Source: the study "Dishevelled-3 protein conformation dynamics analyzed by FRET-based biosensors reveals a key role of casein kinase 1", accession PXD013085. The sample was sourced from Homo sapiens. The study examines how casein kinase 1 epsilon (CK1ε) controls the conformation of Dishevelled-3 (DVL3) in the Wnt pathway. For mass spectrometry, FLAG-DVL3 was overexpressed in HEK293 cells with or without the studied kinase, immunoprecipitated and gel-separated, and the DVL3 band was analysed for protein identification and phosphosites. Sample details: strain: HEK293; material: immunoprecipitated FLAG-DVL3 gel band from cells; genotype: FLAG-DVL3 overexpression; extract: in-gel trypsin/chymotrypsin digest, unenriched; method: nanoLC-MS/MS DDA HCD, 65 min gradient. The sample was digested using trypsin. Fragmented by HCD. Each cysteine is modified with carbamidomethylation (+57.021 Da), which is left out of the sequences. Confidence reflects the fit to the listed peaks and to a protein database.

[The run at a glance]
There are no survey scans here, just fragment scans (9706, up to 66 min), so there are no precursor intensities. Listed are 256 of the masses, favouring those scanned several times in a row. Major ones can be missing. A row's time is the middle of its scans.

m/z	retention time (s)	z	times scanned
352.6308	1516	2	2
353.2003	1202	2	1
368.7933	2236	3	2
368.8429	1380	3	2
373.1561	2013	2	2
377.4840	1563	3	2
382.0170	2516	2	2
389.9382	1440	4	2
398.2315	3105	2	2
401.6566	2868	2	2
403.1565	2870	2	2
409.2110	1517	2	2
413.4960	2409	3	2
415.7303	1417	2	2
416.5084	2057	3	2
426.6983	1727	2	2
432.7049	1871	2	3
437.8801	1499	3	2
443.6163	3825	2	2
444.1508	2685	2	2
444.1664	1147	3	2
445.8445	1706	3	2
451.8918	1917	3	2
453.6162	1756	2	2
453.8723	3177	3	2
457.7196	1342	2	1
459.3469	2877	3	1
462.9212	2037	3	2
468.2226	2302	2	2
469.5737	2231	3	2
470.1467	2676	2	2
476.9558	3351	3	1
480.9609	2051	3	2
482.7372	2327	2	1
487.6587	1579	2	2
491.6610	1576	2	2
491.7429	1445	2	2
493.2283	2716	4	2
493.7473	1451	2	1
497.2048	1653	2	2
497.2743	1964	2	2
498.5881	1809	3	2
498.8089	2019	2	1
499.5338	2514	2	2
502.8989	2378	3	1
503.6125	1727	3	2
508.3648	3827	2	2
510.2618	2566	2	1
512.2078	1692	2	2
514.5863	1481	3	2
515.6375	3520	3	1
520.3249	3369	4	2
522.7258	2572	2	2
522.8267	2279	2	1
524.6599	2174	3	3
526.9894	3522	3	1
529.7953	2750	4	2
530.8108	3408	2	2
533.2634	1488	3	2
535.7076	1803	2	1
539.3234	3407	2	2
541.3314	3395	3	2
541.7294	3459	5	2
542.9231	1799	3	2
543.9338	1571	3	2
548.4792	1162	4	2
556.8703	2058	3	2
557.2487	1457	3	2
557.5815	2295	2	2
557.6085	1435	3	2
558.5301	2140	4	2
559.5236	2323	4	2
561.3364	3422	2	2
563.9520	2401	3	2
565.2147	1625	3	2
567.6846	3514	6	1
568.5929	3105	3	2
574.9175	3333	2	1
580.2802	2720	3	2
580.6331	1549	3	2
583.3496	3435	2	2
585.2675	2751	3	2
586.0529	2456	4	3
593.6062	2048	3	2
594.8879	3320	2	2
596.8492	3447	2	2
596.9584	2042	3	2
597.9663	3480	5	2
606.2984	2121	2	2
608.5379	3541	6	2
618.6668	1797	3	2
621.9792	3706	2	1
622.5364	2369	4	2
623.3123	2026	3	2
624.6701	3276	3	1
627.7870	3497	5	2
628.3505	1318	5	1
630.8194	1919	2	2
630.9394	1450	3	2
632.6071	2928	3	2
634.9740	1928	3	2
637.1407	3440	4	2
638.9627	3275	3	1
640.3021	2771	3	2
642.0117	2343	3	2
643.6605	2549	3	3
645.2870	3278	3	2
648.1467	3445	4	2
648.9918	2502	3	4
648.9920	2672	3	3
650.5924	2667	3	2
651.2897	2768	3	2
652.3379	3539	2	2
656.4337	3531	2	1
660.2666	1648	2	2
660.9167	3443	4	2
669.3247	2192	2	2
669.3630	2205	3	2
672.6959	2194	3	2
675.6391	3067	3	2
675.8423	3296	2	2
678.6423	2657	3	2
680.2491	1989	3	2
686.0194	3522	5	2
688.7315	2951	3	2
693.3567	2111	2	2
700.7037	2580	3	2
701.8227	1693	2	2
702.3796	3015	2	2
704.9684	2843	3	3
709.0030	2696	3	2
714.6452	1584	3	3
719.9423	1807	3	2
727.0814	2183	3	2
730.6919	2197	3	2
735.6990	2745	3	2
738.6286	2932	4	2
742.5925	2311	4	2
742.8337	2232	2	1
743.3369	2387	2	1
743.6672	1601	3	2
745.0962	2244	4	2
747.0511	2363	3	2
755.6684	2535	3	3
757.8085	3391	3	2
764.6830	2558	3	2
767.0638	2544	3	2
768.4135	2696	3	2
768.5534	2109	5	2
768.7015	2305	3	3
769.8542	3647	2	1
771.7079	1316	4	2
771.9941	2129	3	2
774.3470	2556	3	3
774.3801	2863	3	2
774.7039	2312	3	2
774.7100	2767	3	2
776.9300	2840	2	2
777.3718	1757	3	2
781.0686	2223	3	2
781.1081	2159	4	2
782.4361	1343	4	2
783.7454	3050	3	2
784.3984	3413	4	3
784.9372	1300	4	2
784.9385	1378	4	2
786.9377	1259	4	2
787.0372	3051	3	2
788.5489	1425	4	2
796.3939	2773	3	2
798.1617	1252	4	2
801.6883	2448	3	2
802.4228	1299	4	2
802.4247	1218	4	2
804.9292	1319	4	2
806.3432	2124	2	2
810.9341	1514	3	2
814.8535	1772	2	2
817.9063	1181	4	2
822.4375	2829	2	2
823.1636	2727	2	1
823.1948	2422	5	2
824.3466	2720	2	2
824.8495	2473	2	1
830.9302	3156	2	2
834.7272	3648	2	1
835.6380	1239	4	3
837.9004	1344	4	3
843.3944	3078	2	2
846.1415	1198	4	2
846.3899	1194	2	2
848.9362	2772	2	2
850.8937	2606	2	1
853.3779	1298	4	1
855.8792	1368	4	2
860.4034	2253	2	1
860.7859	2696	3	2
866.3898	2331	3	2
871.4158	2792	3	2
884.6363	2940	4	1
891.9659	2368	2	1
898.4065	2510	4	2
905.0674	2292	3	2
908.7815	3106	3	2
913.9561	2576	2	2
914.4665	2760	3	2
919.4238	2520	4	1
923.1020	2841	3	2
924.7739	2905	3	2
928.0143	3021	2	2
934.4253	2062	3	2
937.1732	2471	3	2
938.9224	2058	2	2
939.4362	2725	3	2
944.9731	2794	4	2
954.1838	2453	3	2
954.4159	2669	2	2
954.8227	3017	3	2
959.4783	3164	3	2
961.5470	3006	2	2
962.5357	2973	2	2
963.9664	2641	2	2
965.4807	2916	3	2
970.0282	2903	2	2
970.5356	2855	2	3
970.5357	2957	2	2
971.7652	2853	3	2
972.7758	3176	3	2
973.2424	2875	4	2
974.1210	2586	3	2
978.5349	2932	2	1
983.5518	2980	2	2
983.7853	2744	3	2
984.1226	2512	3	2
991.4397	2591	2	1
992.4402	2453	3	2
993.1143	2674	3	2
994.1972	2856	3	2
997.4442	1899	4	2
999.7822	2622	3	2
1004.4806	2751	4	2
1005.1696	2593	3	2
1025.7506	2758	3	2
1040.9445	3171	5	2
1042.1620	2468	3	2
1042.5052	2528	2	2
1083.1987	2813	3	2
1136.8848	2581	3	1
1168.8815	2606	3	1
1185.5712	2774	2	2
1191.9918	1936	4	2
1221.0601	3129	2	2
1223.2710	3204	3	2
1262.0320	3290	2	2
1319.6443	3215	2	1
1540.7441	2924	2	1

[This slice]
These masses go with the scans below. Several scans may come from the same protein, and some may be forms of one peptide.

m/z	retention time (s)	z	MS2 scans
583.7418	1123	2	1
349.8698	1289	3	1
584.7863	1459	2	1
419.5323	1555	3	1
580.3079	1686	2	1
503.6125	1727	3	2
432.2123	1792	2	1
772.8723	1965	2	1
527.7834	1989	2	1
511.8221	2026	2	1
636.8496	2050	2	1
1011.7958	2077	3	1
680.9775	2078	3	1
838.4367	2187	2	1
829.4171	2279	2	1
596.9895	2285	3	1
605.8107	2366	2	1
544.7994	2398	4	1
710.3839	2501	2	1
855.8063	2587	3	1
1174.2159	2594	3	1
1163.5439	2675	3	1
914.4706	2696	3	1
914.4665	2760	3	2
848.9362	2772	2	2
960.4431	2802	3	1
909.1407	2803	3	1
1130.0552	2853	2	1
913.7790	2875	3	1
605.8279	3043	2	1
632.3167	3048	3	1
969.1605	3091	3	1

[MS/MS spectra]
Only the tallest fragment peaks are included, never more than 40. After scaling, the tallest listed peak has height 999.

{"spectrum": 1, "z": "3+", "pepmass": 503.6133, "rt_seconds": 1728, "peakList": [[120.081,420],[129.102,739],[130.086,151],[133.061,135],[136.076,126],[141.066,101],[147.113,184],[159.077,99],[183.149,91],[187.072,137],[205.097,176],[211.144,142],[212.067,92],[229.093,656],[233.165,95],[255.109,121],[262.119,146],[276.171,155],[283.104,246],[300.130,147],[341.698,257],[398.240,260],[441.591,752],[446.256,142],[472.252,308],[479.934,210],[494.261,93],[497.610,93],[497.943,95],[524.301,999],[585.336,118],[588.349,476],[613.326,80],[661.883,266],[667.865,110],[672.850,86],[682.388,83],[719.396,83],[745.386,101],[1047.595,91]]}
Candidate peptides:
- ADFKGVLQRPSYK, probability 0.99
Protein: Segment polarity protein dishevelled homolog DVL-3 (DVL3, Q92997)
What each peak is: 147.11 is y(1), 494.26 is y(4), 446.26 is y(7)++, 1047.60 is y(9), 524.30 is y(9)++, 588.35 is y(10)++, 661.88 is y(11)++, 441.59 is y(11)+++, 719.40 is y(12)++, 479.93 is y(12)+++, 187.07 is b(2), 129.10 is y(1)-H2O, 130.09 is y(1)-NH3, 159.08 is a(2), 497.61 is precursor-H2O+++, 398.24 is int(GVLQ), 120.08 is immonium F, 136.08 is immonium Y, 497.94 is precursor-H2O+++ 13C

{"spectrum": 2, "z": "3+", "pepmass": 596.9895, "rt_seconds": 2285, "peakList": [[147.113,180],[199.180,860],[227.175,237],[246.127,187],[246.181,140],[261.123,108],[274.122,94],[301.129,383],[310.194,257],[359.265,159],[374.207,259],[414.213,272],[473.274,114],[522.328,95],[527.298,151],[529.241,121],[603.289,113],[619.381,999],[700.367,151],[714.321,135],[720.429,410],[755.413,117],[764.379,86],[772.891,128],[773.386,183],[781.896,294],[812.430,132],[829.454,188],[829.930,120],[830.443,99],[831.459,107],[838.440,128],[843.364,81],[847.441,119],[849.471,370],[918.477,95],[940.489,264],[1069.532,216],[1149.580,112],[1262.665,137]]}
Candidate peptides:
- IIYHLDGQETPYLVK, probability 0.99
Protein: Segment polarity protein dishevelled homolog DVL-3 (DVL3, Q92997)
What each peak is: 147.11 is y(1), 246.18 is y(2), 359.27 is y(3), 522.33 is y(4), 619.38 is y(5), 310.19 is y(5)++, 720.43 is y(6), 849.47 is y(7), 1149.58 is y(10), 1262.67 is y(11), 700.37 is y(12)++, 781.90 is y(13)++, 838.44 is y(14)++, 227.18 is b(2), 527.30 is b(4), 755.41 is b(6), 812.43 is b(7), 940.49 is b(8), 1069.53 is b(9), 831.46 is y(7)-H2O, 772.89 is y(13)-H2O++, 773.39 is y(13)-NH3++, 829.93 is y(14)-NH3++, 199.18 is a(2), 261.12 is int(PY), 301.13 is int(YH), 374.21 is int(PYL), 414.21 is int(IYH), 473.27 is int(PYLV), 529.24 is int(YHLD)

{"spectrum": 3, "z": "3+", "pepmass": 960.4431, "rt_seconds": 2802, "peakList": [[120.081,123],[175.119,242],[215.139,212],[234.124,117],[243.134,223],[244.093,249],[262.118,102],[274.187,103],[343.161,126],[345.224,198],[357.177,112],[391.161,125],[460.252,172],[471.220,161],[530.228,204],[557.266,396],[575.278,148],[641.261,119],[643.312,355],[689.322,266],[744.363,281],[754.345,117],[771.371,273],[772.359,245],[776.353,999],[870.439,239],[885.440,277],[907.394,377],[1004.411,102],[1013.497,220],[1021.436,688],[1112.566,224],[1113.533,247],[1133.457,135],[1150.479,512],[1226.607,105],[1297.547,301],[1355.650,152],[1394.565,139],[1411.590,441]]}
Candidate peptides:
- IEPGDM(ox)LLQVNEINFENMSNDDAVR, probability 0.95
Protein: Segment polarity protein dishevelled homolog DVL-3 (DVL3, Q92997)
What each peak is: 175.12 is y(1), 274.19 is y(2), 345.22 is y(3), 460.25 is y(4), 575.28 is y(5), 689.32 is y(6), 776.35 is y(7), 907.39 is y(8), 1021.44 is y(9), 1150.48 is y(10), 1297.55 is y(11), 1411.59 is y(12), 243.13 is b(2), 772.36 is b(7), 885.44 is b(8), 1013.50 is b(9), 1112.57 is b(10), 1226.61 is b(11), 1355.65 is b(12), 557.27 is y(5)-H2O, 1004.41 is y(9)-NH3, 1133.46 is y(10)-NH3, 1394.57 is y(12)-NH3, 641.26 is b(6)-H2O, 754.35 is b(7)-H2O, 215.14 is a(2), 744.36 is a(7), 234.12 is int(NF-CO), 244.09 is int(NE), 262.12 is int(NF), 343.16 is int(VNE), 357.18 is int(NEI), 391.16 is int(NFE), 471.22 is int(QVNE), 530.23 is int(PGDM(ox)L), 643.31 is int(PGDM(ox)LL), 120.08 is immonium F

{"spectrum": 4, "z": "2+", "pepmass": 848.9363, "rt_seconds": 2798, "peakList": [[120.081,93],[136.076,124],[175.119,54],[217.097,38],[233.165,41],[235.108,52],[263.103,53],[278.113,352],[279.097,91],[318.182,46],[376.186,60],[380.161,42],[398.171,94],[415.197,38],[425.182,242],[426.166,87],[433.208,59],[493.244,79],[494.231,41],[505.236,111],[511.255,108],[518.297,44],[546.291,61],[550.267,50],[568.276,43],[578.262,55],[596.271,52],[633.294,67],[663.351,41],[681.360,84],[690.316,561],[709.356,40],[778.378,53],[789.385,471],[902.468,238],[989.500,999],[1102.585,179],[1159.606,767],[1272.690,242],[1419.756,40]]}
Candidate peptides:
- YNFLGISIVGQSNER, probability 0.99
Protein: Segment polarity protein dishevelled homolog DVL-3 (DVL3, Q92997) (or a close relative)
What each peak is: 175.12 is y(1), 505.24 is y(4), 633.29 is y(5), 690.32 is y(6), 789.39 is y(7), 902.47 is y(8), 989.50 is y(9), 1102.59 is y(10), 1159.61 is y(11), 1272.69 is y(12), 1419.76 is y(13), 278.11 is b(2), 425.18 is b(3), 578.26 is b(5)-NH3, 778.38 is b(7)-NH3, 318.18 is int(FLG), 120.08 is immonium F, 136.08 is immonium Y

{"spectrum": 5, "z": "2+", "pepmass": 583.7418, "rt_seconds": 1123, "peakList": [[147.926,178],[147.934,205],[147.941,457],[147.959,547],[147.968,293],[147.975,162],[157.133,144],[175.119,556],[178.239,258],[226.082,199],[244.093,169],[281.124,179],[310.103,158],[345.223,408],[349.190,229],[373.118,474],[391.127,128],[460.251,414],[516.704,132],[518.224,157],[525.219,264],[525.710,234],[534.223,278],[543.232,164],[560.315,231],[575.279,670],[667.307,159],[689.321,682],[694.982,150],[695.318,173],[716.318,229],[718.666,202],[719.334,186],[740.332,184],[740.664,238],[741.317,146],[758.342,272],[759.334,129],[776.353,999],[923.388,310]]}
Compared with scan 3, this peptide measures about 1712.84 Da lighter. Shared peaks include scan 3's y(1), y(3), y(4), y(5), y(6) and y(7).
Candidate peptides:
- ENM(ox)SNDDAVR, probability 0.99
Protein: Segment polarity protein dishevelled homolog DVL-3 (DVL3, Q92997) (or a close relative)
What each peak is: 175.12 is y(1), 345.22 is y(3), 460.25 is y(4), 575.28 is y(5), 689.32 is y(6), 776.35 is y(7), 923.39 is y(8), 244.09 is b(2), 391.13 is b(3), 758.34 is y(7)-H2O, 226.08 is b(2)-H2O, 373.12 is b(3)-H2O

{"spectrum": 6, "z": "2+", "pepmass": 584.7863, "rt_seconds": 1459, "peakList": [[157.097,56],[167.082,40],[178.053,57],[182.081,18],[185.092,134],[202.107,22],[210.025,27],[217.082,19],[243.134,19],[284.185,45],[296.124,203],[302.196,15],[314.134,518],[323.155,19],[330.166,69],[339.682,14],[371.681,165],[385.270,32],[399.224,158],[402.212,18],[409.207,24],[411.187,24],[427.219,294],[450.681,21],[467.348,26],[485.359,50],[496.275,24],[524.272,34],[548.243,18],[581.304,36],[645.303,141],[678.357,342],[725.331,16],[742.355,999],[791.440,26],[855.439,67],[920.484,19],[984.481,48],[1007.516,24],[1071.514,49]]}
Candidate peptides:
- PSELPPPM(ox)ER, probability 0.98
Protein: Segment polarity protein dishevelled homolog DVL-3 (DVL3, Q92997)
What each peak is: 645.30 is y(5), 323.16 is y(5)++, 742.36 is y(6), 371.68 is y(6)++, 855.44 is y(7), 984.48 is y(8), 1071.51 is y(9), 185.09 is b(2), 314.13 is b(3), 427.22 is b(4), 524.27 is b(5), 581.30 is y(5)-CH4SO, 678.36 is y(6)-CH4SO, 725.33 is y(6)-NH3, 339.68 is y(6)-CH4SO++, 791.44 is y(7)-CH4SO, 920.48 is y(8)-CH4SO, 1007.52 is y(9)-CH4SO, 167.08 is b(2)-H2O, 296.12 is b(3)-H2O, 409.21 is b(4)-H2O, 157.10 is a(2), 399.22 is a(4), 496.28 is a(5), 217.08 is int(SE), 243.13 is int(EL), 330.17 is int(SEL)

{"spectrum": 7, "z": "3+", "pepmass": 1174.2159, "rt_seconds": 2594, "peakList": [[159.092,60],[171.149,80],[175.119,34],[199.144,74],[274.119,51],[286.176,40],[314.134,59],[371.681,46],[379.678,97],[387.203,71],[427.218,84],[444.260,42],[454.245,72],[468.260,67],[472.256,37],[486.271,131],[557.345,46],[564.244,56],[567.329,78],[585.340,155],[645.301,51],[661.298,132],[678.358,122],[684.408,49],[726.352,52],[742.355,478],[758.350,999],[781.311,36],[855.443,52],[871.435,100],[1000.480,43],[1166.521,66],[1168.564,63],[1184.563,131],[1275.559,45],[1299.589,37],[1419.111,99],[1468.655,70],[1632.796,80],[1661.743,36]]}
Candidate peptides:
- VVSWLVSAEGSHPDPAPFCADNPSELPPP(ox)M(ox)ER, probability 0.35
Protein: Segment polarity protein dishevelled homolog DVL-3 (DVL3, Q92997), if the peptide is right
What each peak is: 175.12 is y(1), 564.24 is y(4), 661.30 is y(5), 758.35 is y(6), 379.68 is y(6)++, 871.44 is y(7), 1000.48 is y(8), 1184.56 is y(10), 1275.56 is y(23)++, 1419.11 is y(26)++, 1468.66 is y(27)++, 1661.74 is y(30)++, 199.14 is b(2), 286.18 is b(3), 472.26 is b(4), 585.34 is b(5), 684.41 is b(6), 1632.80 is b(16), 427.22 is y(7)-H2O++, 454.25 is b(4)-H2O, 567.33 is b(5)-H2O, 171.15 is a(2), 444.26 is a(4), 557.35 is a(5), 274.12 is int(SW), 314.13 is int(PSE), 387.20 is int(SWL), 486.27 is int(VSWL), 159.09 is immonium W

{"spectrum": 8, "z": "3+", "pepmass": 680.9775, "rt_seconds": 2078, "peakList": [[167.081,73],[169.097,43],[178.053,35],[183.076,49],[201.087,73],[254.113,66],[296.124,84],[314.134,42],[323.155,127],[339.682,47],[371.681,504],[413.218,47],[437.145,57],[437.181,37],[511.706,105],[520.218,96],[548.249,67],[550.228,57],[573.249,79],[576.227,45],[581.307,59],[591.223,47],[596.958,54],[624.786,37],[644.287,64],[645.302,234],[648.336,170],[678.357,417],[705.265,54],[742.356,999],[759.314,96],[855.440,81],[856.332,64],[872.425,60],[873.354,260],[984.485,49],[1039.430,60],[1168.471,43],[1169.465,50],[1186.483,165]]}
Against scan 6, this peptide measures about 872.35 Da heavier. Recurring here: that scan's y(5), y(5)++, y(6), y(6)++, y(7) and y(8). Shifted by that mass: that scan's b(3) to 1186.48 (b(11) here).
Candidate peptides:
- PAPFCADNPSELPPPM(ox)ER, probability 0.98
Protein: Segment polarity protein dishevelled homolog DVL-3 (DVL3, Q92997)
What each peak is: 548.25 is y(4), 645.30 is y(5), 323.16 is y(5)++, 742.36 is y(6), 371.68 is y(6)++, 855.44 is y(7), 984.49 is y(8), 169.10 is b(2), 413.22 is b(4), 573.25 is b(5), 644.29 is b(6), 759.31 is b(7), 873.35 is b(8), 1186.48 is b(11), 581.31 is y(5)-CH4SO, 678.36 is y(6)-CH4SO, 339.68 is y(6)-CH4SO++, 856.33 is b(8)-NH3, 1039.43 is b(10)-H2O, 1168.47 is b(11)-H2O, 1169.47 is b(11)-NH3, 296.12 is int(PSE-H2O), 314.13 is int(PSE), 591.22 is int(PFCAD), 705.27 is int(PFCADN)

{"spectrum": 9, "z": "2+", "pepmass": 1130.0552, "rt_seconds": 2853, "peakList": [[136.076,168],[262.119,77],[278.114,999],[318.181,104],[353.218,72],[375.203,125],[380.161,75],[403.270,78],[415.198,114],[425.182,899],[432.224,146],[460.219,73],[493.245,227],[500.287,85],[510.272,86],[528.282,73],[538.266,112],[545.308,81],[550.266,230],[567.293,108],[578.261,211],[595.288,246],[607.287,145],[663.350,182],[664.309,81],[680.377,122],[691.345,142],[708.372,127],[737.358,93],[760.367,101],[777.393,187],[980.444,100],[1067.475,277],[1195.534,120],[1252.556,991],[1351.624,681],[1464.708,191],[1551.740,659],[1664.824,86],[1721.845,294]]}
Relative to scan 4, this peptide measures about 562.24 Da heavier. Shared peaks include scan 4's b(2) and b(3). Shifted by that mass: scan 4's y(1) to 737.36 (y(7) here), y(4) to 1067.48 (y(10) here), y(5) to 1195.53 (y(11) here), y(6) to 1252.56 (y(12) here), y(7) to 1351.62 (y(13) here).
Candidate peptides:
- YNFLGISIVGQSNERGDGGIY, probability 0.99
Protein: Segment polarity protein dishevelled homolog DVL-3 (DVL3, Q92997) (or a close relative)
What each peak is: 737.36 is y(7), 980.44 is y(9), 1067.48 is y(10), 1195.53 is y(11), 1252.56 is y(12), 1351.62 is y(13), 1464.71 is y(14), 1551.74 is y(15), 1664.82 is y(16), 1721.85 is y(17), 278.11 is b(2), 425.18 is b(3), 538.27 is b(4), 595.29 is b(5), 708.37 is b(6), 578.26 is b(5)-NH3, 691.35 is b(6)-NH3, 777.39 is b(7)-H2O, 510.27 is a(4), 567.29 is a(5), 680.38 is a(6), 262.12 is int(NF), 318.18 is int(FLG), 375.20 is int(NFL), 432.22 is int(NFLG), 136.08 is immonium Y

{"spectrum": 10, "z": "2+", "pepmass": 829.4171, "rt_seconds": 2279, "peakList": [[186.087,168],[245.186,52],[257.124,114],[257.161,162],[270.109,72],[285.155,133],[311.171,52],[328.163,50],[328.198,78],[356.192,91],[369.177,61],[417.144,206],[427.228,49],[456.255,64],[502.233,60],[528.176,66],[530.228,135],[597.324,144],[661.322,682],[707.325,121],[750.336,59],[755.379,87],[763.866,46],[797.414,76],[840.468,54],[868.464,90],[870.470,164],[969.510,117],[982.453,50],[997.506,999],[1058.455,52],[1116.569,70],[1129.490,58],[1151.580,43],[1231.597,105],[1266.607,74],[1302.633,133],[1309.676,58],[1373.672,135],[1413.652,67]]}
Candidate peptides:
- GGAVAADGRIEPGDM(ox)LL, probability 0.99
Protein: Segment polarity protein dishevelled homolog DVL-3 (DVL3, Q92997) (or a close relative)
What each peak is: 245.19 is y(2), 661.32 is y(6), 1116.57 is y(10), 1231.60 is y(11), 1302.63 is y(12), 1373.67 is y(13), 186.09 is b(3), 285.16 is b(4), 356.19 is b(5), 427.23 is b(6), 755.38 is b(9), 868.46 is b(10), 997.51 is b(11), 1151.58 is b(13), 1266.61 is b(14), 1413.65 is b(15), 707.33 is b(15)++, 763.87 is b(16)++, 597.32 is y(6)-CH4SO, 1309.68 is y(13)-CH4SO, 257.16 is a(4), 328.20 is a(5), 840.47 is a(10), 969.51 is a(11), 797.41 is precursor-CH4SO++, 270.11 is int(PGD), 417.14 is int(PGDM(ox)), 456.26 is int(GRIE), 530.23 is int(PGDM(ox)L)

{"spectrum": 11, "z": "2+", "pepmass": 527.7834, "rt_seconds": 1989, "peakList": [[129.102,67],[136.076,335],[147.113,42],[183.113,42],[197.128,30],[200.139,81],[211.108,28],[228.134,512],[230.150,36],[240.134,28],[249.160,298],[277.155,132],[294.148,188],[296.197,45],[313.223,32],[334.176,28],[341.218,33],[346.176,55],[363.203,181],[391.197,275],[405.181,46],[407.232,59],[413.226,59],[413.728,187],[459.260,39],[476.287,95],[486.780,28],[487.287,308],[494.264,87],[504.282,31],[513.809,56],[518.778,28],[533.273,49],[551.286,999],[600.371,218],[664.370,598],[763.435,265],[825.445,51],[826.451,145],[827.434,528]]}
Candidate peptides:
- GGIYIGSIM(ox)K, probability 0.99
Protein: Segment polarity protein dishevelled homolog DVL-3 (DVL3, Q92997) (or a close relative)
What each peak is: 147.11 is y(1), 294.15 is y(2), 407.23 is y(3), 494.26 is y(4), 551.29 is y(5), 664.37 is y(6), 827.43 is y(7), 228.13 is b(3), 391.20 is b(4), 504.28 is b(5), 129.10 is y(1)-H2O, 230.15 is y(2)-CH4SO, 487.29 is y(5)-CH4SO, 533.27 is y(5)-H2O, 600.37 is y(6)-CH4SO, 763.44 is y(7)-CH4SO, 200.14 is a(3), 363.20 is a(4), 476.29 is a(5), 518.78 is precursor-H2O++, 249.16 is int(IY-CO), 277.16 is int(IY), 334.18 is int(GIY), 405.18 is int(GSIM(ox)), 136.08 is immonium Y

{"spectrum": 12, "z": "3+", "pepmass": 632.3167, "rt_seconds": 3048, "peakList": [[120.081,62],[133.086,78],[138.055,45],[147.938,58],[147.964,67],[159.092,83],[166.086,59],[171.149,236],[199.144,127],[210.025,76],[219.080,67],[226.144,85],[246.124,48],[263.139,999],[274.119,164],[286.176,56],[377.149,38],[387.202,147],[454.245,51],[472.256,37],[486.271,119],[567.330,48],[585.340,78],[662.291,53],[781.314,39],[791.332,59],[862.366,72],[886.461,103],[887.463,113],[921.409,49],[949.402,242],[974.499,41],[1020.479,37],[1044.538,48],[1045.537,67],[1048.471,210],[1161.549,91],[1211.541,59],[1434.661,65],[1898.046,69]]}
Candidate peptides:
- VVSWLVSAEGSHPDPAPF, probability 0.90
Protein: Segment polarity protein dishevelled homolog DVL-3 (DVL3, Q92997)
What each peak is: 166.09 is y(1), 263.14 is y(2), 1211.54 is y(12), 199.14 is b(2), 286.18 is b(3), 472.26 is b(4), 585.34 is b(5), 454.25 is b(4)-H2O, 567.33 is b(5)-H2O, 171.15 is a(2), 246.12 is int(SW-CO), 274.12 is int(SW), 387.20 is int(SWL), 486.27 is int(VSWL), 120.08 is immonium F, 159.09 is immonium W

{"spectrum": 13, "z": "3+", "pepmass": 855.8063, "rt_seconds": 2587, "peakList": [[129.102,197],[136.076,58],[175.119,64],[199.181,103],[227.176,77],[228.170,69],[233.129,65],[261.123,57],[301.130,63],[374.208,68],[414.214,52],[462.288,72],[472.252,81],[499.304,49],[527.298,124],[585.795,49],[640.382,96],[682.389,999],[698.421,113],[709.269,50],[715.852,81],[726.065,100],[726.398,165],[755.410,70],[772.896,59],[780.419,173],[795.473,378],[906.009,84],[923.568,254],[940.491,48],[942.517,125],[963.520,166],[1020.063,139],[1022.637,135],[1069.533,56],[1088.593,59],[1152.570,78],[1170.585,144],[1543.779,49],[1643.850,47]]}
Against scan 2, the neutral mass is about 776.45 Da heavier. Shared peaks include scan 2's b(2), b(4), b(6), b(8) and b(9). Moved by the same mass, divided by the ion's charge: scan 2's y(1) to 923.57 (y(8) here), y(2) to 1022.64 (y(9) here), y(5)++ to 698.42 (y(12)++ here), y(12)++ to 1088.59 (y(19)++ here).
Candidate peptides:
- IIYHLDGQETPYLVKLPLPAER, probability 0.99
Protein: Segment polarity protein dishevelled homolog DVL-3 (DVL3, Q92997)
What each peak is: 175.12 is y(1), 472.25 is y(4), 682.39 is y(6), 795.47 is y(7), 923.57 is y(8), 462.29 is y(8)++, 1022.64 is y(9), 698.42 is y(12)++, 906.01 is y(16)++, 963.52 is y(17)++, 1020.06 is y(18)++, 1088.59 is y(19)++, 726.07 is y(19)+++, 780.42 is y(20)+++, 227.18 is b(2), 527.30 is b(4), 640.38 is b(5), 755.41 is b(6), 940.49 is b(8), 1069.53 is b(9), 1170.59 is b(10), 585.80 is b(10)++, 715.85 is b(12)++, 1543.78 is b(13), 942.52 is b(16)++, 1152.57 is b(10)-H2O, 199.18 is a(2), 499.30 is a(4), 228.17 is int(VK), 233.13 is int(PY-CO), 261.12 is int(PY), 301.13 is int(YH), 374.21 is int(PYL), 414.21 is int(IYH), 136.08 is immonium Y, 726.40 is y(19)+++ 13C

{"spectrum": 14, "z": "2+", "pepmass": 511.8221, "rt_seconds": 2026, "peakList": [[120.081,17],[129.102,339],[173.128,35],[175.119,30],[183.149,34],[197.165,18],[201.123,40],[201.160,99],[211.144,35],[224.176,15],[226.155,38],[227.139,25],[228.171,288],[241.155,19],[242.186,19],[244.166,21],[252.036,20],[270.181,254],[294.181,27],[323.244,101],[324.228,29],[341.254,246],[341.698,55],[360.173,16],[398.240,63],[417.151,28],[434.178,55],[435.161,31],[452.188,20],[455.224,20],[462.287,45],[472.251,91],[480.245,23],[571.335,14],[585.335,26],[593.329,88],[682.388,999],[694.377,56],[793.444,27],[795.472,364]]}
Compared with scan 13, the neutral mass is about 1542.77 Da lighter. The peaks in common include that scan's y(1), y(4), y(6), y(7) and y(8)++.
Candidate peptides:
- VKLPLPAER, probability 0.99
Protein: Segment polarity protein dishevelled homolog DVL-3 (DVL3, Q92997)
What each peak is: 175.12 is y(1), 472.25 is y(4), 585.34 is y(5), 682.39 is y(6), 341.70 is y(6)++, 795.47 is y(7), 398.24 is y(7)++, 462.29 is y(8)++, 228.17 is b(2), 341.25 is b(3), 455.22 is y(4)-NH3, 211.14 is b(2)-NH3, 323.24 is b(3)-H2O, 324.23 is b(3)-NH3, 242.19 is int(KL)

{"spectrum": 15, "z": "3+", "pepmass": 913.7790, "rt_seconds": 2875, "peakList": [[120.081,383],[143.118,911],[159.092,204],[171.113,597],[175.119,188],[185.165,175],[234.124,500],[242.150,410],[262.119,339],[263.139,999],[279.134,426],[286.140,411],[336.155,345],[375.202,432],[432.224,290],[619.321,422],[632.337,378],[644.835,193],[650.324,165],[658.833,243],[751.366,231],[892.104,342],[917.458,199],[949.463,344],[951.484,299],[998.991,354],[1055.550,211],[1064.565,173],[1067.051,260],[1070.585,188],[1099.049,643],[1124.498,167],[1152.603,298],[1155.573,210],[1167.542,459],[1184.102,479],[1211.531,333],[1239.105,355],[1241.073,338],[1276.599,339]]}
Candidate peptides:
- LPCFNGRVVSWLVSAEGSHPDPAPF, probability 0.60
Protein: Segment polarity protein dishevelled homolog DVL-3 (DVL3, Q92997), if the peptide is right
What each peak is: 263.14 is y(2), 1124.50 is y(11), 1211.53 is y(12), 658.83 is b(11)++, 1239.11 is b(23)++, 650.32 is b(11)-NH3++, 120.08 is immonium F, 159.09 is immonium W

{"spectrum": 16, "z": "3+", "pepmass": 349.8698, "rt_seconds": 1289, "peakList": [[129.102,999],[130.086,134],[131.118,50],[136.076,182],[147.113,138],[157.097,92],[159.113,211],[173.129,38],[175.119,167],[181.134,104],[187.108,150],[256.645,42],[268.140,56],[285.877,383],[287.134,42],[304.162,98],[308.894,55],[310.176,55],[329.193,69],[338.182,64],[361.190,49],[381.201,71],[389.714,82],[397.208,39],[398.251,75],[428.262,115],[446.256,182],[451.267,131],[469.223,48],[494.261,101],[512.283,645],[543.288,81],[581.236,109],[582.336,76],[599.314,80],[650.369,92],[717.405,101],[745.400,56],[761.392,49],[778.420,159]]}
Against scan 1, this peptide measures about 461.23 Da lighter. The peaks in common include that scan's y(1), y(4) and y(7)++.
Candidate peptides:
- GVLQRPSYK, probability 0.99
Protein: Segment polarity protein dishevelled homolog DVL-3 (DVL3, Q92997)
What each peak is: 147.11 is y(1), 310.18 is y(2), 397.21 is y(3), 494.26 is y(4), 650.37 is y(5), 778.42 is y(6), 389.71 is y(6)++, 446.26 is y(7)++, 157.10 is b(2), 130.09 is y(1)-NH3, 761.39 is y(6)-NH3, 381.20 is y(6)-NH3++, 129.10 is a(2), 398.25 is int(LQR), 136.08 is immonium Y

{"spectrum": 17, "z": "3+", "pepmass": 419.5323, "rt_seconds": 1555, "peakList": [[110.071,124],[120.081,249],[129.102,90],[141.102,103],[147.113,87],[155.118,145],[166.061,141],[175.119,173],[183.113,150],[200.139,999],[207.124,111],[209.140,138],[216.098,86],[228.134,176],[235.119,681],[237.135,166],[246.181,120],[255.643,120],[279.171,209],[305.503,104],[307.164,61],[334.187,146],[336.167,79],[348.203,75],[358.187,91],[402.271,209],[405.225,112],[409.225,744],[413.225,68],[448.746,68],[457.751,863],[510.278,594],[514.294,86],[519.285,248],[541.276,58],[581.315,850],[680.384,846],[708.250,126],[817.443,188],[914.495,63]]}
Candidate peptides:
- KSM(ox)DDDFGVVK, probability 0.75
Protein: Segment polarity protein dishevelled homolog DVL-3 (DVL3, Q92997), if the peptide is right
What each peak is: 147.11 is y(1), 246.18 is y(2), 402.27 is y(4), 708.25 is b(6), 129.10 is y(1)-H2O, 120.08 is immonium F

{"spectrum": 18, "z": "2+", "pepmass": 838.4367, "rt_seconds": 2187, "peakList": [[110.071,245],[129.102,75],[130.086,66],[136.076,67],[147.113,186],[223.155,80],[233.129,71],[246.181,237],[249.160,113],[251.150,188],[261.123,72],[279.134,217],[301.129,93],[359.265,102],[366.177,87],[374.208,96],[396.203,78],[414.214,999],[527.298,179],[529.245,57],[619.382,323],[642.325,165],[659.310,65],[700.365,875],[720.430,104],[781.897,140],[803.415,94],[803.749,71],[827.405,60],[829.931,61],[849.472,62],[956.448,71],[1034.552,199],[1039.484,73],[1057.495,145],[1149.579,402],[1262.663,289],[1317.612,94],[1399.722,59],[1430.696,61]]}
Against scan 2, this peptide measures about 113.09 Da lighter. The peaks in common include scan 2's y(3), y(5), y(6), y(7), y(10), y(11), y(12)++ and y(13)++. Shifted by that mass: that scan's b(4) to 414.21 (b(3) here), b(6) to 642.33 (b(5) here), b(8) to 827.41 (b(7) here), b(9) to 956.45 (b(8) here).
Candidate peptides:
- IYHLDGQETPYLVK, probability 0.99
Protein: Segment polarity protein dishevelled homolog DVL-3 (DVL3, Q92997)
What each peak is: 147.11 is y(1), 246.18 is y(2), 359.27 is y(3), 619.38 is y(5), 720.43 is y(6), 849.47 is y(7), 1034.55 is y(9), 1149.58 is y(10), 1262.66 is y(11), 1399.72 is y(12), 700.37 is y(12)++, 781.90 is y(13)++, 414.21 is b(3), 527.30 is b(4), 642.33 is b(5), 827.41 is b(7), 956.45 is b(8), 1057.50 is b(9), 1317.61 is b(11), 659.31 is b(11)++, 1430.70 is b(12), 129.10 is y(1)-H2O, 130.09 is y(1)-NH3, 396.20 is b(3)-H2O, 1039.48 is b(9)-H2O, 249.16 is a(2), 829.93 is precursor-NH3++, 223.16 is int(HL-CO), 233.13 is int(PY-CO), 251.15 is int(HL), 261.12 is int(PY), 301.13 is int(YH), 366.18 is int(HLD), 374.21 is int(PYL), 110.07 is immonium H, 136.08 is immonium Y

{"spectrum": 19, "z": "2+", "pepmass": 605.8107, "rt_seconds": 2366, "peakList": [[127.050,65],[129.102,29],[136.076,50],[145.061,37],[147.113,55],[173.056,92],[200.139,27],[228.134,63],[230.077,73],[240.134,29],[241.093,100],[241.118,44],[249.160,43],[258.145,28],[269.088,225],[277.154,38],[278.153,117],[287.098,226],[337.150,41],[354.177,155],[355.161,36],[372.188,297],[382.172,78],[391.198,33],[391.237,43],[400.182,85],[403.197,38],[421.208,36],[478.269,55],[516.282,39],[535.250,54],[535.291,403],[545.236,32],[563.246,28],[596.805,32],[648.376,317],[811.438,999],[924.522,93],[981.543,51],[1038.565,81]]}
Candidate peptides:
- GDGGIYIGSIMK, probability 0.99
Protein: Segment polarity protein dishevelled homolog DVL-3 (DVL3, Q92997) (or a close relative)
What each peak is: 147.11 is y(1), 278.15 is y(2), 391.24 is y(3), 478.27 is y(4), 535.29 is y(5), 648.38 is y(6), 811.44 is y(7), 924.52 is y(8), 981.54 is y(9), 1038.57 is y(10), 173.06 is b(2), 230.08 is b(3), 287.10 is b(4), 400.18 is b(5), 563.25 is b(6), 129.10 is y(1)-H2O, 269.09 is b(4)-H2O, 382.17 is b(5)-H2O, 545.24 is b(6)-H2O, 145.06 is a(2), 372.19 is a(5), 535.25 is a(6), 596.81 is precursor-H2O++, 228.13 is int(GGI), 240.13 is int(IGS-H2O), 249.16 is int(IY-CO), 258.15 is int(IGS), 277.15 is int(IY), 391.20 is int(GGIY), 421.21 is int(YIGS), 136.08 is immonium Y

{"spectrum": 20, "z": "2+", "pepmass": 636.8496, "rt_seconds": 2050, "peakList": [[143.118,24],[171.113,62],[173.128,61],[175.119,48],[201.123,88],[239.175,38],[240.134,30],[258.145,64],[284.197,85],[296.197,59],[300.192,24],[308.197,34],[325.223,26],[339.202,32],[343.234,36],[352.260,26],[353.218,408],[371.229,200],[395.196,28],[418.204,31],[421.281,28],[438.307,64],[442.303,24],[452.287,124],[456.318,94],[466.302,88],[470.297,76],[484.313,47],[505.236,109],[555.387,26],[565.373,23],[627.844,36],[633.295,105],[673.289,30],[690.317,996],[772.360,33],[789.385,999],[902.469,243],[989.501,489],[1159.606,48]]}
Compared with scan 4, this peptide measures about 424.17 Da lighter. Recurring here: scan 4's y(1), y(4), y(5), y(6), y(7), y(8), y(9) and y(11).
Candidate peptides:
- LGISIVGQSNER, probability 0.99
Protein: Segment polarity protein dishevelled homolog DVL-3 (DVL3, Q92997) (or a close relative)
What each peak is: 175.12 is y(1), 418.20 is y(3), 505.24 is y(4), 633.30 is y(5), 690.32 is y(6), 789.39 is y(7), 395.20 is y(7)++, 902.47 is y(8), 989.50 is y(9), 1159.61 is y(11), 171.11 is b(2), 284.20 is b(3), 371.23 is b(4), 484.31 is b(5), 673.29 is y(6)-NH3, 772.36 is y(7)-NH3, 353.22 is b(4)-H2O, 466.30 is b(5)-H2O, 565.37 is b(6)-H2O, 143.12 is a(2), 343.23 is a(4), 456.32 is a(5), 627.84 is precursor-H2O++, 173.13 is int(IS-CO), 201.12 is int(IS), 240.13 is int(GIS-H2O), 258.15 is int(GIS), 300.19 is int(SIV)

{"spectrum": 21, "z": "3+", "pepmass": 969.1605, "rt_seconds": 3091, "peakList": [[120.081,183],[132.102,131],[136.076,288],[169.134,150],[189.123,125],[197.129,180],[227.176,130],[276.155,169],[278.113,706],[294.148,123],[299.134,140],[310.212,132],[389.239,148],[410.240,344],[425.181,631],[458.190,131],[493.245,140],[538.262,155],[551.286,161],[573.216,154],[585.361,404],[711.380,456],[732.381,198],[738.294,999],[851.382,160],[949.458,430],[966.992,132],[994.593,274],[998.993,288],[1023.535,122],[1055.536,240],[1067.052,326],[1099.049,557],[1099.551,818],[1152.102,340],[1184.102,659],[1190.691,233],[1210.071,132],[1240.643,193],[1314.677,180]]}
Candidate peptides:
- YNFLGISIVGQSNERGDGGIYIGSIM(ox)K at M+1, probability 0.90
Protein: Segment polarity protein dishevelled homolog DVL-3 (DVL3, Q92997) (or a close relative)
What each peak is: 294.15 is y(2), 551.29 is y(5), 949.46 is y(18)++, 998.99 is y(19)++, 1055.54 is y(20)++, 1099.05 is y(21)++, 1184.10 is y(23)++, 1240.64 is y(24)++, 278.11 is b(2), 425.18 is b(3), 538.26 is b(4), 966.99 is y(19)-CH4SO++, 1023.54 is y(20)-CH4SO++, 1067.05 is y(21)-CH4SO++, 1152.10 is y(23)-CH4SO++, 120.08 is immonium F, 136.08 is immonium Y, 1099.55 is y(21)++ 13C

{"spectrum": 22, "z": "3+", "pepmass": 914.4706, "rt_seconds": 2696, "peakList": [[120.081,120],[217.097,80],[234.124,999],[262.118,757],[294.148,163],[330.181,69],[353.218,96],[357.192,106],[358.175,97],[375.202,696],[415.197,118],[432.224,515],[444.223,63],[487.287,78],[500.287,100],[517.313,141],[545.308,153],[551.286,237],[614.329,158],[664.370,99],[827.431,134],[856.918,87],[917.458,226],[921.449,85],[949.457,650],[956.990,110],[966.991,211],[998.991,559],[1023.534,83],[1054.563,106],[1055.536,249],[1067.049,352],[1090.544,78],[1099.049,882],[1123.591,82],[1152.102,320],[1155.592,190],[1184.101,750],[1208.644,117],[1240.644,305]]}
Relative to scan 11, the neutral mass is about 1686.84 Da heavier. Recurring here: scan 11's y(2), y(5), y(6) and y(7).
Candidate peptides:
- NFLGISIVGQSNERGDGGIYIGSIM(ox)K, probability 0.99
Protein: Segment polarity protein dishevelled homolog DVL-3 (DVL3, Q92997) (or a close relative)
What each peak is: 294.15 is y(2), 551.29 is y(5), 664.37 is y(6), 827.43 is y(7), 1054.56 is y(10), 856.92 is y(16)++, 949.46 is y(18)++, 998.99 is y(19)++, 1055.54 is y(20)++, 1099.05 is y(21)++, 1155.59 is y(22)++, 1184.10 is y(23)++, 1240.64 is y(24)++, 262.12 is b(2), 375.20 is b(3), 432.22 is b(4), 545.31 is b(5), 487.29 is y(5)-CH4SO, 917.46 is y(18)-CH4SO++, 966.99 is y(19)-CH4SO++, 1023.53 is y(20)-CH4SO++, 1067.05 is y(21)-CH4SO++, 1090.54 is y(21)-NH3++, 1123.59 is y(22)-CH4SO++, 1152.10 is y(23)-CH4SO++, 1208.64 is y(24)-CH4SO++, 357.19 is b(3)-H2O, 358.18 is b(3)-NH3, 415.20 is b(4)-NH3, 614.33 is b(6)-H2O, 234.12 is a(2), 517.31 is a(5), 120.08 is immonium F

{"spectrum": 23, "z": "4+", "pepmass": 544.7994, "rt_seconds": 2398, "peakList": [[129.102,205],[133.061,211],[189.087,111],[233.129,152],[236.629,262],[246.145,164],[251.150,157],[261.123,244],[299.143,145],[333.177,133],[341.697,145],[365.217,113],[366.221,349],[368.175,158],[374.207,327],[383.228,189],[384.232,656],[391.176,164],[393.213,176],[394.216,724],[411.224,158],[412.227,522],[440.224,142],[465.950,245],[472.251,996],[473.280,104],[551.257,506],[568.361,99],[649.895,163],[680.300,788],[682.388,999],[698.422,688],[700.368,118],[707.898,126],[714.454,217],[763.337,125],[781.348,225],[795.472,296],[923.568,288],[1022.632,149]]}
Compared with scan 13, the neutral mass is about 389.23 Da lighter. Recurring here: that scan's y(4), y(6), y(7), y(8), y(9) and y(12)++. Moved by the same mass, divided by the ion's charge: scan 13's b(5) to 251.15 (b(2) here), b(8) to 551.26 (b(5) here), b(9) to 680.30 (b(6) here), b(10) to 781.35 (b(7) here), b(10)++ to 391.18 (b(7)++ here).
Candidate peptides:
- HLDGQETPYLVKLPLPAER, probability 0.99
Protein: Segment polarity protein dishevelled homolog DVL-3 (DVL3, Q92997)
What each peak is: 472.25 is y(4), 236.63 is y(4)++, 682.39 is y(6), 341.70 is y(6)++, 795.47 is y(7), 923.57 is y(8), 1022.63 is y(9), 568.36 is y(10)++, 649.90 is y(11)++, 698.42 is y(12)++, 465.95 is y(12)+++, 251.15 is b(2), 551.26 is b(5), 680.30 is b(6), 781.35 is b(7), 391.18 is b(7)++, 763.34 is b(7)-H2O, 233.13 is int(PY-CO), 261.12 is int(PY), 374.21 is int(PYL), 411.22 is int(LPAE), 714.45 is int(PYLVKL)

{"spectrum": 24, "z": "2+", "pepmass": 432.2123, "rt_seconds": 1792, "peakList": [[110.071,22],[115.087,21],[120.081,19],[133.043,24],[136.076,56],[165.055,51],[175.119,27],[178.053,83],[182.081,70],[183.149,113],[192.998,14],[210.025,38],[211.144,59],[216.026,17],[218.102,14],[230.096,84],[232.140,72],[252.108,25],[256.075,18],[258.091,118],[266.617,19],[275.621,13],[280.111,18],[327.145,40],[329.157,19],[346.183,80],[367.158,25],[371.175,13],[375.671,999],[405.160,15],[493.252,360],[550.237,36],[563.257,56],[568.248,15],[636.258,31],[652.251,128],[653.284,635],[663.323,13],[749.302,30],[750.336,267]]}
Candidate peptides:
- LPCFNGR, probability 0.99
Protein: Segment polarity protein dishevelled homolog DVL-3 (DVL3, Q92997) (or a close relative)
What each peak is: 175.12 is y(1), 232.14 is y(2), 346.18 is y(3), 493.25 is y(4), 653.28 is y(5), 327.15 is y(5)++, 750.34 is y(6), 375.67 is y(6)++, 211.14 is b(2), 371.18 is b(3), 329.16 is y(3)-NH3, 636.26 is y(5)-NH3, 367.16 is y(6)-NH3++, 183.15 is a(2), 230.10 is int(PC-CO), 258.09 is int(PC), 405.16 is int(PCF), 120.08 is immonium F, 133.04 is immonium C(cam)

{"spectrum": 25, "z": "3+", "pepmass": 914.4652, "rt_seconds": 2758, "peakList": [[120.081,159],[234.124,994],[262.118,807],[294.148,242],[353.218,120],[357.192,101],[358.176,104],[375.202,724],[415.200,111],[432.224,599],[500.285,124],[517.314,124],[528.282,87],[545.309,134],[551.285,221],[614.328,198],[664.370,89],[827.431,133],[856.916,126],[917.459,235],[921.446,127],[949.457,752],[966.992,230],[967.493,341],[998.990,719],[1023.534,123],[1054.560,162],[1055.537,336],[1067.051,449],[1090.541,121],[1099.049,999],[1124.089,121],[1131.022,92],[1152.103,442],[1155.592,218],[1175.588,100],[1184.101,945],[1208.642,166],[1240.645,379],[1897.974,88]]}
Same precursor as scan 22. Recurring here: that scan's y(16)++, y(18)++, y(19)++, y(20)++, y(21)++, y(22)++, y(23)++ and y(24)++.
Candidate peptides:
- NFLGISIVGQSNERGDGGIYIGSIM(ox)K, probability 0.99
Protein: Segment polarity protein dishevelled homolog DVL-3 (DVL3, Q92997) (or a close relative)
What each peak is: 294.15 is y(2), 551.29 is y(5), 664.37 is y(6), 827.43 is y(7), 1054.56 is y(10), 856.92 is y(16)++, 949.46 is y(18)++, 998.99 is y(19)++, 1055.54 is y(20)++, 1099.05 is y(21)++, 1155.59 is y(22)++, 1184.10 is y(23)++, 1240.65 is y(24)++, 262.12 is b(2), 375.20 is b(3), 432.22 is b(4), 545.31 is b(5), 917.46 is y(18)-CH4SO++, 966.99 is y(19)-CH4SO++, 1023.53 is y(20)-CH4SO++, 1067.05 is y(21)-CH4SO++, 1090.54 is y(21)-NH3++, 1152.10 is y(23)-CH4SO++, 1175.59 is y(23)-NH3++, 1208.64 is y(24)-CH4SO++, 357.19 is b(3)-H2O, 358.18 is b(3)-NH3, 415.20 is b(4)-NH3, 528.28 is b(5)-NH3, 614.33 is b(6)-H2O, 234.12 is a(2), 517.31 is a(5), 120.08 is immonium F, 967.49 is y(19)-CH4SO++ 13C

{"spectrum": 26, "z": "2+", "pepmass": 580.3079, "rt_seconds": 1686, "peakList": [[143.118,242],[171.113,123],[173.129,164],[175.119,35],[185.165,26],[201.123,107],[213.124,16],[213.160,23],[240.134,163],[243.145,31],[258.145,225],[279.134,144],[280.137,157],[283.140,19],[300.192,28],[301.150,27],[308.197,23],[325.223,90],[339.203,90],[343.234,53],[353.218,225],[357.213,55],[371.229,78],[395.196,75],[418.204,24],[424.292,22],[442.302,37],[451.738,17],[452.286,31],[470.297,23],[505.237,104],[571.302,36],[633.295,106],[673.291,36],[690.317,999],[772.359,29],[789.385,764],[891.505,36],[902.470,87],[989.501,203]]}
Against scan 20, the neutral mass is about 113.08 Da lighter. Recurring here: scan 20's y(3), y(4), y(5), y(6), y(7), y(7)++, y(8) and y(9). Moved by the same mass: that scan's b(3) to 171.11 (b(2) here), b(4) to 258.15 (b(3) here), b(5) to 371.23 (b(4) here).
Candidate peptides:
- GISIVGQSNER, probability 0.99
Protein: Segment polarity protein dishevelled homolog DVL-3 (DVL3, Q92997) (or a close relative)
What each peak is: 175.12 is y(1), 418.20 is y(3), 505.24 is y(4), 633.30 is y(5), 690.32 is y(6), 789.39 is y(7), 395.20 is y(7)++, 902.47 is y(8), 451.74 is y(8)++, 989.50 is y(9), 171.11 is b(2), 258.15 is b(3), 371.23 is b(4), 470.30 is b(5), 673.29 is y(6)-NH3, 772.36 is y(7)-NH3, 240.13 is b(3)-H2O, 353.22 is b(4)-H2O, 452.29 is b(5)-H2O, 143.12 is a(2), 343.23 is a(4), 442.30 is a(5), 571.30 is precursor-H2O++, 173.13 is int(IS-CO), 185.17 is int(IV-CO), 201.12 is int(IS), 213.16 is int(IV), 300.19 is int(SIV), 357.21 is int(SIVG)

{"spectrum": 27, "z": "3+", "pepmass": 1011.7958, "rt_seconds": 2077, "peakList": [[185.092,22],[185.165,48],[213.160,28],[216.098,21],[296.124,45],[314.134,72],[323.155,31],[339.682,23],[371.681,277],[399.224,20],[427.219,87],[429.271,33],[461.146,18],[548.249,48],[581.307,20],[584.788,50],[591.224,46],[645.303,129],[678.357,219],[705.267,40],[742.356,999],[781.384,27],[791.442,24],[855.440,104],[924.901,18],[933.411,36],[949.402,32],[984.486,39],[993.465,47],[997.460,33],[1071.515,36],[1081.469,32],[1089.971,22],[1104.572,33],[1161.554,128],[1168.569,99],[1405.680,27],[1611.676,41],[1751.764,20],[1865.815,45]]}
Compared with scan 8, the neutral mass is about 992.45 Da heavier. Shared peaks include scan 8's y(4), y(5), y(5)++, y(6), y(6)++, y(7) and y(8). Shifted by that mass: that scan's b(2) to 1161.55 (b(12) here), b(4) to 1405.68 (b(14) here), b(7) to 1751.76 (b(17) here), b(8) to 1865.82 (b(18) here).
Candidate peptides:
- LVSAEGSHPDPAPFCADNPSELPPPM(ox)ER, probability 0.90
Protein: Segment polarity protein dishevelled homolog DVL-3 (DVL3, Q92997)
What each peak is: 548.25 is y(4), 645.30 is y(5), 323.16 is y(5)++, 742.36 is y(6), 371.68 is y(6)++, 855.44 is y(7), 984.49 is y(8), 1071.52 is y(9), 1168.57 is y(10), 584.79 is y(10)++, 213.16 is b(2), 781.38 is b(8), 993.47 is b(10), 1161.55 is b(12), 1405.68 is b(14), 1751.76 is b(17), 1865.82 is b(18), 933.41 is b(18)++, 1089.97 is b(21)++, 581.31 is y(5)-CH4SO, 678.36 is y(6)-CH4SO, 339.68 is y(6)-CH4SO++, 791.44 is y(7)-CH4SO, 1104.57 is y(10)-CH4SO, 1611.68 is y(14)-NH3, 924.90 is b(18)-NH3++, 1081.47 is b(21)-NH3++, 185.17 is a(2), 185.09 is int(PS), 296.12 is int(PSE-H2O), 314.13 is int(PSE), 427.22 is int(PSEL), 461.15 is int(CADN), 591.22 is int(PFCAD), 705.27 is int(PFCADN)

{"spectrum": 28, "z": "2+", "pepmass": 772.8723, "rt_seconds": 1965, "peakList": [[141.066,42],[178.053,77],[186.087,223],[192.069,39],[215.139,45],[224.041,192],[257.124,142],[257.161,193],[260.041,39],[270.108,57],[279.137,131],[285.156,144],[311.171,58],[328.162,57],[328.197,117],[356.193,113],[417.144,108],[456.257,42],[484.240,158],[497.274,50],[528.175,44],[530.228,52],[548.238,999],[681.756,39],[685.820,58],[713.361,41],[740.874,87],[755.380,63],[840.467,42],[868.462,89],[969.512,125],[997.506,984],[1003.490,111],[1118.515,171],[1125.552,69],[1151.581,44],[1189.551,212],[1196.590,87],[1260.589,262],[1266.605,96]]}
Compared with scan 10, this peptide measures about 113.09 Da lighter. The peaks in common include scan 10's b(3), b(4), b(5), b(9), b(10), b(11), b(13) and b(14). Moved by the same mass: that scan's y(6) to 548.24 (y(5) here), y(10) to 1003.49 (y(9) here), y(11) to 1118.52 (y(10) here), y(12) to 1189.55 (y(11) here), y(13) to 1260.59 (y(12) here).
Candidate peptides:
- GGAVAADGRIEPGDM(ox)L, probability 0.99
Protein: Segment polarity protein dishevelled homolog DVL-3 (DVL3, Q92997) (or a close relative)
What each peak is: 279.14 is y(2), 548.24 is y(5), 1003.49 is y(9), 1118.52 is y(10), 1189.55 is y(11), 1260.59 is y(12), 186.09 is b(3), 285.16 is b(4), 356.19 is b(5), 755.38 is b(9), 868.46 is b(10), 997.51 is b(11), 1151.58 is b(13), 1266.61 is b(14), 215.14 is y(2)-CH4SO, 484.24 is y(5)-CH4SO, 530.23 is y(5)-H2O, 1125.55 is y(11)-CH4SO, 1196.59 is y(12)-CH4SO, 257.16 is a(4), 328.20 is a(5), 840.47 is a(10), 969.51 is a(11), 740.87 is precursor-CH4SO++, 270.11 is int(PGD), 417.14 is int(PGDM(ox)), 456.26 is int(GRIE)

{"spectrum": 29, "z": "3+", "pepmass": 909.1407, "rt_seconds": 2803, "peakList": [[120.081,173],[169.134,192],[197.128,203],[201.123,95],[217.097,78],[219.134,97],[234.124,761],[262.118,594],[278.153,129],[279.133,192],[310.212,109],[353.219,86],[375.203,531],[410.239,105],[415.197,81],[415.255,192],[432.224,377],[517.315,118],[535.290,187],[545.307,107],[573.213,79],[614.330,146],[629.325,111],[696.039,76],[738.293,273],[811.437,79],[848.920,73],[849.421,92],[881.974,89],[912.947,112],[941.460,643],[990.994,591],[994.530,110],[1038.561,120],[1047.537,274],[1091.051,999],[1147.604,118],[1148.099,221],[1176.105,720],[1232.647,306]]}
Compared with scan 25, the neutral mass is about 15.97 Da lighter. Recurring here: scan 25's b(2), b(3), b(4) and b(5). Shifted by that mass, divided by the ion's charge: that scan's y(16)++ to 848.92, y(18)++ to 941.46, y(19)++ to 990.99, y(20)++ to 1047.54, y(21)++ to 1091.05.
Candidate peptides:
- NFLGISIVGQSNERGDGGIYIGSIMK, probability 0.99
Protein: Segment polarity protein dishevelled homolog DVL-3 (DVL3, Q92997) (or a close relative)
What each peak is: 278.15 is y(2), 535.29 is y(5), 811.44 is y(7), 1038.56 is y(10), 848.92 is y(16)++, 912.95 is y(17)++, 941.46 is y(18)++, 990.99 is y(19)++, 1047.54 is y(20)++, 1091.05 is y(21)++, 1147.60 is y(22)++, 1176.11 is y(23)++, 1232.65 is y(24)++, 262.12 is b(2), 375.20 is b(3), 432.22 is b(4), 545.31 is b(5), 415.20 is b(4)-NH3, 614.33 is b(6)-H2O, 234.12 is a(2), 517.32 is a(5), 201.12 is int(IS), 120.08 is immonium F, 849.42 is y(16)++ 13C, 1148.10 is y(22)++ 13C

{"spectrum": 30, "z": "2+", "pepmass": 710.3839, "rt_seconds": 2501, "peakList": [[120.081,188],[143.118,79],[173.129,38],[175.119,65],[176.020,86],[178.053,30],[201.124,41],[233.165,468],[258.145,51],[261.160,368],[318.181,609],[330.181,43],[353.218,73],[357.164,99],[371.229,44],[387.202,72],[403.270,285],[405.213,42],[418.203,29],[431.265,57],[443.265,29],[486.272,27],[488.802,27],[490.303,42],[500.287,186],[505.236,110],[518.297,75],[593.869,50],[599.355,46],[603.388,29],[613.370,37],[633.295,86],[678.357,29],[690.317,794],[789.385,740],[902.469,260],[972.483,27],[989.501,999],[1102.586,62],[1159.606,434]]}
Relative to scan 20, this peptide measures about 147.07 Da heavier. Shared peaks include that scan's y(3), y(4), y(5), y(6), y(7), y(8), y(9) and y(11). Moved by the same mass: scan 20's b(2) to 318.18 (b(3) here), b(3) to 431.27 (b(4) here), b(4) to 518.30 (b(5) here).
Candidate peptides:
- FLGISIVGQSNER, probability 0.99
Protein: Segment polarity protein dishevelled homolog DVL-3 (DVL3, Q92997) (or a close relative)
What each peak is: 175.12 is y(1), 418.20 is y(3), 505.24 is y(4), 633.30 is y(5), 690.32 is y(6), 789.39 is y(7), 902.47 is y(8), 989.50 is y(9), 1102.59 is y(10), 1159.61 is y(11), 261.16 is b(2), 318.18 is b(3), 431.27 is b(4), 518.30 is b(5), 972.48 is y(9)-NH3, 500.29 is b(5)-H2O, 613.37 is b(6)-H2O, 233.17 is a(2), 403.27 is a(4), 490.30 is a(5), 173.13 is int(IS-CO), 201.12 is int(IS), 258.15 is int(GIS), 371.23 is int(LGIS), 120.08 is immonium F

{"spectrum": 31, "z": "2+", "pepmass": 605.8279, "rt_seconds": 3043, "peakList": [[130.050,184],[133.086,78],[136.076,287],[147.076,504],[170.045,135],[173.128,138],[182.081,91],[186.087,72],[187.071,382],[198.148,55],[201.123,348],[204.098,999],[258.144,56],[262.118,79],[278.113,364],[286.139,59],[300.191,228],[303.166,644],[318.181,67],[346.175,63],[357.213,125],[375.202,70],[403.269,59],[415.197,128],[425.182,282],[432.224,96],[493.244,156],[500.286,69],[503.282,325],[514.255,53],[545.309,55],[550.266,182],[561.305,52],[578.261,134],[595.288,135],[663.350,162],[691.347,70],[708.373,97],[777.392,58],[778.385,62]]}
Compared with scan 4, the neutral mass is about 486.22 Da lighter. Recurring here: that scan's b(2) and b(3). Moved by the same mass: that scan's y(5) to 147.08 (y(1) here), y(6) to 204.10 (y(2) here), y(7) to 303.17 (y(3) here), y(9) to 503.28 (y(5) here).
Candidate peptides:
- YNFLGISIVGQ, probability 0.99
Protein: Segment polarity protein dishevelled homolog DVL-3 (DVL3, Q92997) (or a close relative)
What each peak is: 147.08 is y(1), 204.10 is y(2), 303.17 is y(3), 503.28 is y(5), 278.11 is b(2), 425.18 is b(3), 595.29 is b(5), 708.37 is b(6), 130.05 is y(1)-NH3, 186.09 is y(2)-H2O, 187.07 is y(2)-NH3, 286.14 is y(3)-NH3, 578.26 is b(5)-NH3, 691.35 is b(6)-NH3, 777.39 is b(7)-H2O, 173.13 is int(IS-CO), 201.12 is int(IS), 258.14 is int(GIS), 262.12 is int(NF), 300.19 is int(SIV), 318.18 is int(FLG), 357.21 is int(SIVG), 375.20 is int(NFL), 432.22 is int(NFLG), 136.08 is immonium Y

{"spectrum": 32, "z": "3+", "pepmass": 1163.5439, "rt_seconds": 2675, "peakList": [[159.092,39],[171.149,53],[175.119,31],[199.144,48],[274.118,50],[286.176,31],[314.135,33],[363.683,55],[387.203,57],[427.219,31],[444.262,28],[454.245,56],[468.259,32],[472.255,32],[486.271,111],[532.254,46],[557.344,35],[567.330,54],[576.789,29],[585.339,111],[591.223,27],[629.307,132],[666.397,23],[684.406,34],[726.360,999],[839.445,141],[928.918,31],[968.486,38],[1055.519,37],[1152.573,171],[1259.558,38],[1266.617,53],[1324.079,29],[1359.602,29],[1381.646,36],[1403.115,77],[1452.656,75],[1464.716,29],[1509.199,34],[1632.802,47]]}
Relative to scan 12, this peptide measures about 1593.68 Da heavier. The peaks in common include scan 12's b(2), b(3), b(4) and b(5).
Candidate peptides:
- VVSWLVSAEGSHPDPAPFCADNPSELPPPMER, probability 0.99
Protein: Segment polarity protein dishevelled homolog DVL-3 (DVL3, Q92997)
What each peak is: 175.12 is y(1), 532.25 is y(4), 629.31 is y(5), 726.36 is y(6), 363.68 is y(6)++, 839.45 is y(7), 968.49 is y(8), 1055.52 is y(9), 1152.57 is y(10), 576.79 is y(10)++, 1266.62 is y(11), 1381.65 is y(12), 928.92 is y(16)++, 1259.56 is y(23)++, 1324.08 is y(24)++, 1359.60 is y(25)++, 1403.12 is y(26)++, 1509.20 is y(28)++, 199.14 is b(2), 286.18 is b(3), 472.26 is b(4), 585.34 is b(5), 684.41 is b(6), 1464.72 is b(14), 1632.80 is b(16), 454.25 is b(4)-H2O, 567.33 is b(5)-H2O, 666.40 is b(6)-H2O, 171.15 is a(2), 444.26 is a(4), 557.34 is a(5), 274.12 is int(SW), 314.14 is int(PSE), 387.20 is int(SWL), 427.22 is int(PSEL), 486.27 is int(VSWL), 591.22 is int(PFCAD), 159.09 is immonium W

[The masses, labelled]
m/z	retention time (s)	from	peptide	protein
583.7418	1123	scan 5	ENM(ox)SNDDAVR	DVL3 (or a close relative)
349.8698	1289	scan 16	GVLQRPSYK	DVL3
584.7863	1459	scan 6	PSELPPPM(ox)ER	DVL3
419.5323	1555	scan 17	KSM(ox)DDDFGVVK (uncertain)	DVL3, if the peptide is right
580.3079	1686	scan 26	GISIVGQSNER	DVL3 (or a close relative)
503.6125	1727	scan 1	ADFKGVLQRPSYK	DVL3
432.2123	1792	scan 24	LPCFNGR	DVL3 (or a close relative)
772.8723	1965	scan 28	GGAVAADGRIEPGDM(ox)L	DVL3 (or a close relative)
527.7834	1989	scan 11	GGIYIGSIM(ox)K	DVL3 (or a close relative)
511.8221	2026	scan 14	VKLPLPAER	DVL3
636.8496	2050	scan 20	LGISIVGQSNER	DVL3 (or a close relative)
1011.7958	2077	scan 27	LVSAEGSHPDPAPFCADNPSELPPPM(ox)ER	DVL3
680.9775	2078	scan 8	PAPFCADNPSELPPPM(ox)ER	DVL3
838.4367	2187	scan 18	IYHLDGQETPYLVK	DVL3
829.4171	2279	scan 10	GGAVAADGRIEPGDM(ox)LL	DVL3 (or a close relative)
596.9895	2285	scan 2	IIYHLDGQETPYLVK	DVL3
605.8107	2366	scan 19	GDGGIYIGSIMK	DVL3 (or a close relative)
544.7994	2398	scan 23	HLDGQETPYLVKLPLPAER	DVL3
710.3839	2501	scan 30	FLGISIVGQSNER	DVL3 (or a close relative)
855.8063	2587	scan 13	IIYHLDGQETPYLVKLPLPAER	DVL3
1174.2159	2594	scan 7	VVSWLVSAEGSHPDPAPFCADNPSELPPP(ox)M(ox)ER (only a guess)	DVL3, if the peptide is right
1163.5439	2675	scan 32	VVSWLVSAEGSHPDPAPFCADNPSELPPPMER	DVL3
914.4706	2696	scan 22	NFLGISIVGQSNERGDGGIYIGSIM(ox)K	DVL3 (or a close relative)
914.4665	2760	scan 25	NFLGISIVGQSNERGDGGIYIGSIM(ox)K	DVL3 (or a close relative)
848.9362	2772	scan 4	YNFLGISIVGQSNER	DVL3 (or a close relative)
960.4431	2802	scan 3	IEPGDM(ox)LLQVNEINFENMSNDDAVR	DVL3
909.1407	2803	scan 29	NFLGISIVGQSNERGDGGIYIGSIMK	DVL3 (or a close relative)
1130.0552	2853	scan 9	YNFLGISIVGQSNERGDGGIY	DVL3 (or a close relative)
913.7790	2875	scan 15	LPCFNGRVVSWLVSAEGSHPDPAPF (uncertain)	DVL3, if the peptide is right
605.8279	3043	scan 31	YNFLGISIVGQ	DVL3 (or a close relative)
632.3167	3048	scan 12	VVSWLVSAEGSHPDPAPF	DVL3
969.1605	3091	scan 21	YNFLGISIVGQSNERGDGGIYIGSIM(ox)K at M+1	DVL3 (or a close relative)

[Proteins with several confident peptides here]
- Scans 1, 2, 3, 4, 5, 6, 8, 9, 10, 11, 12, 13, 14, 16, 18, 19, 20, 21, 22, 23, 24, 25, 26, 27, 28, 29, 30, 31 and 32: 27 peptides of Segment polarity protein dishevelled homolog DVL-3 (DVL3, Q92997). These scans cover residues 6-27, 31-43, 67-105 and 257-317 of its 716 residues. 14 of the peptides could also come from a close relative. Scans 7, 15 and 17 may belong here too.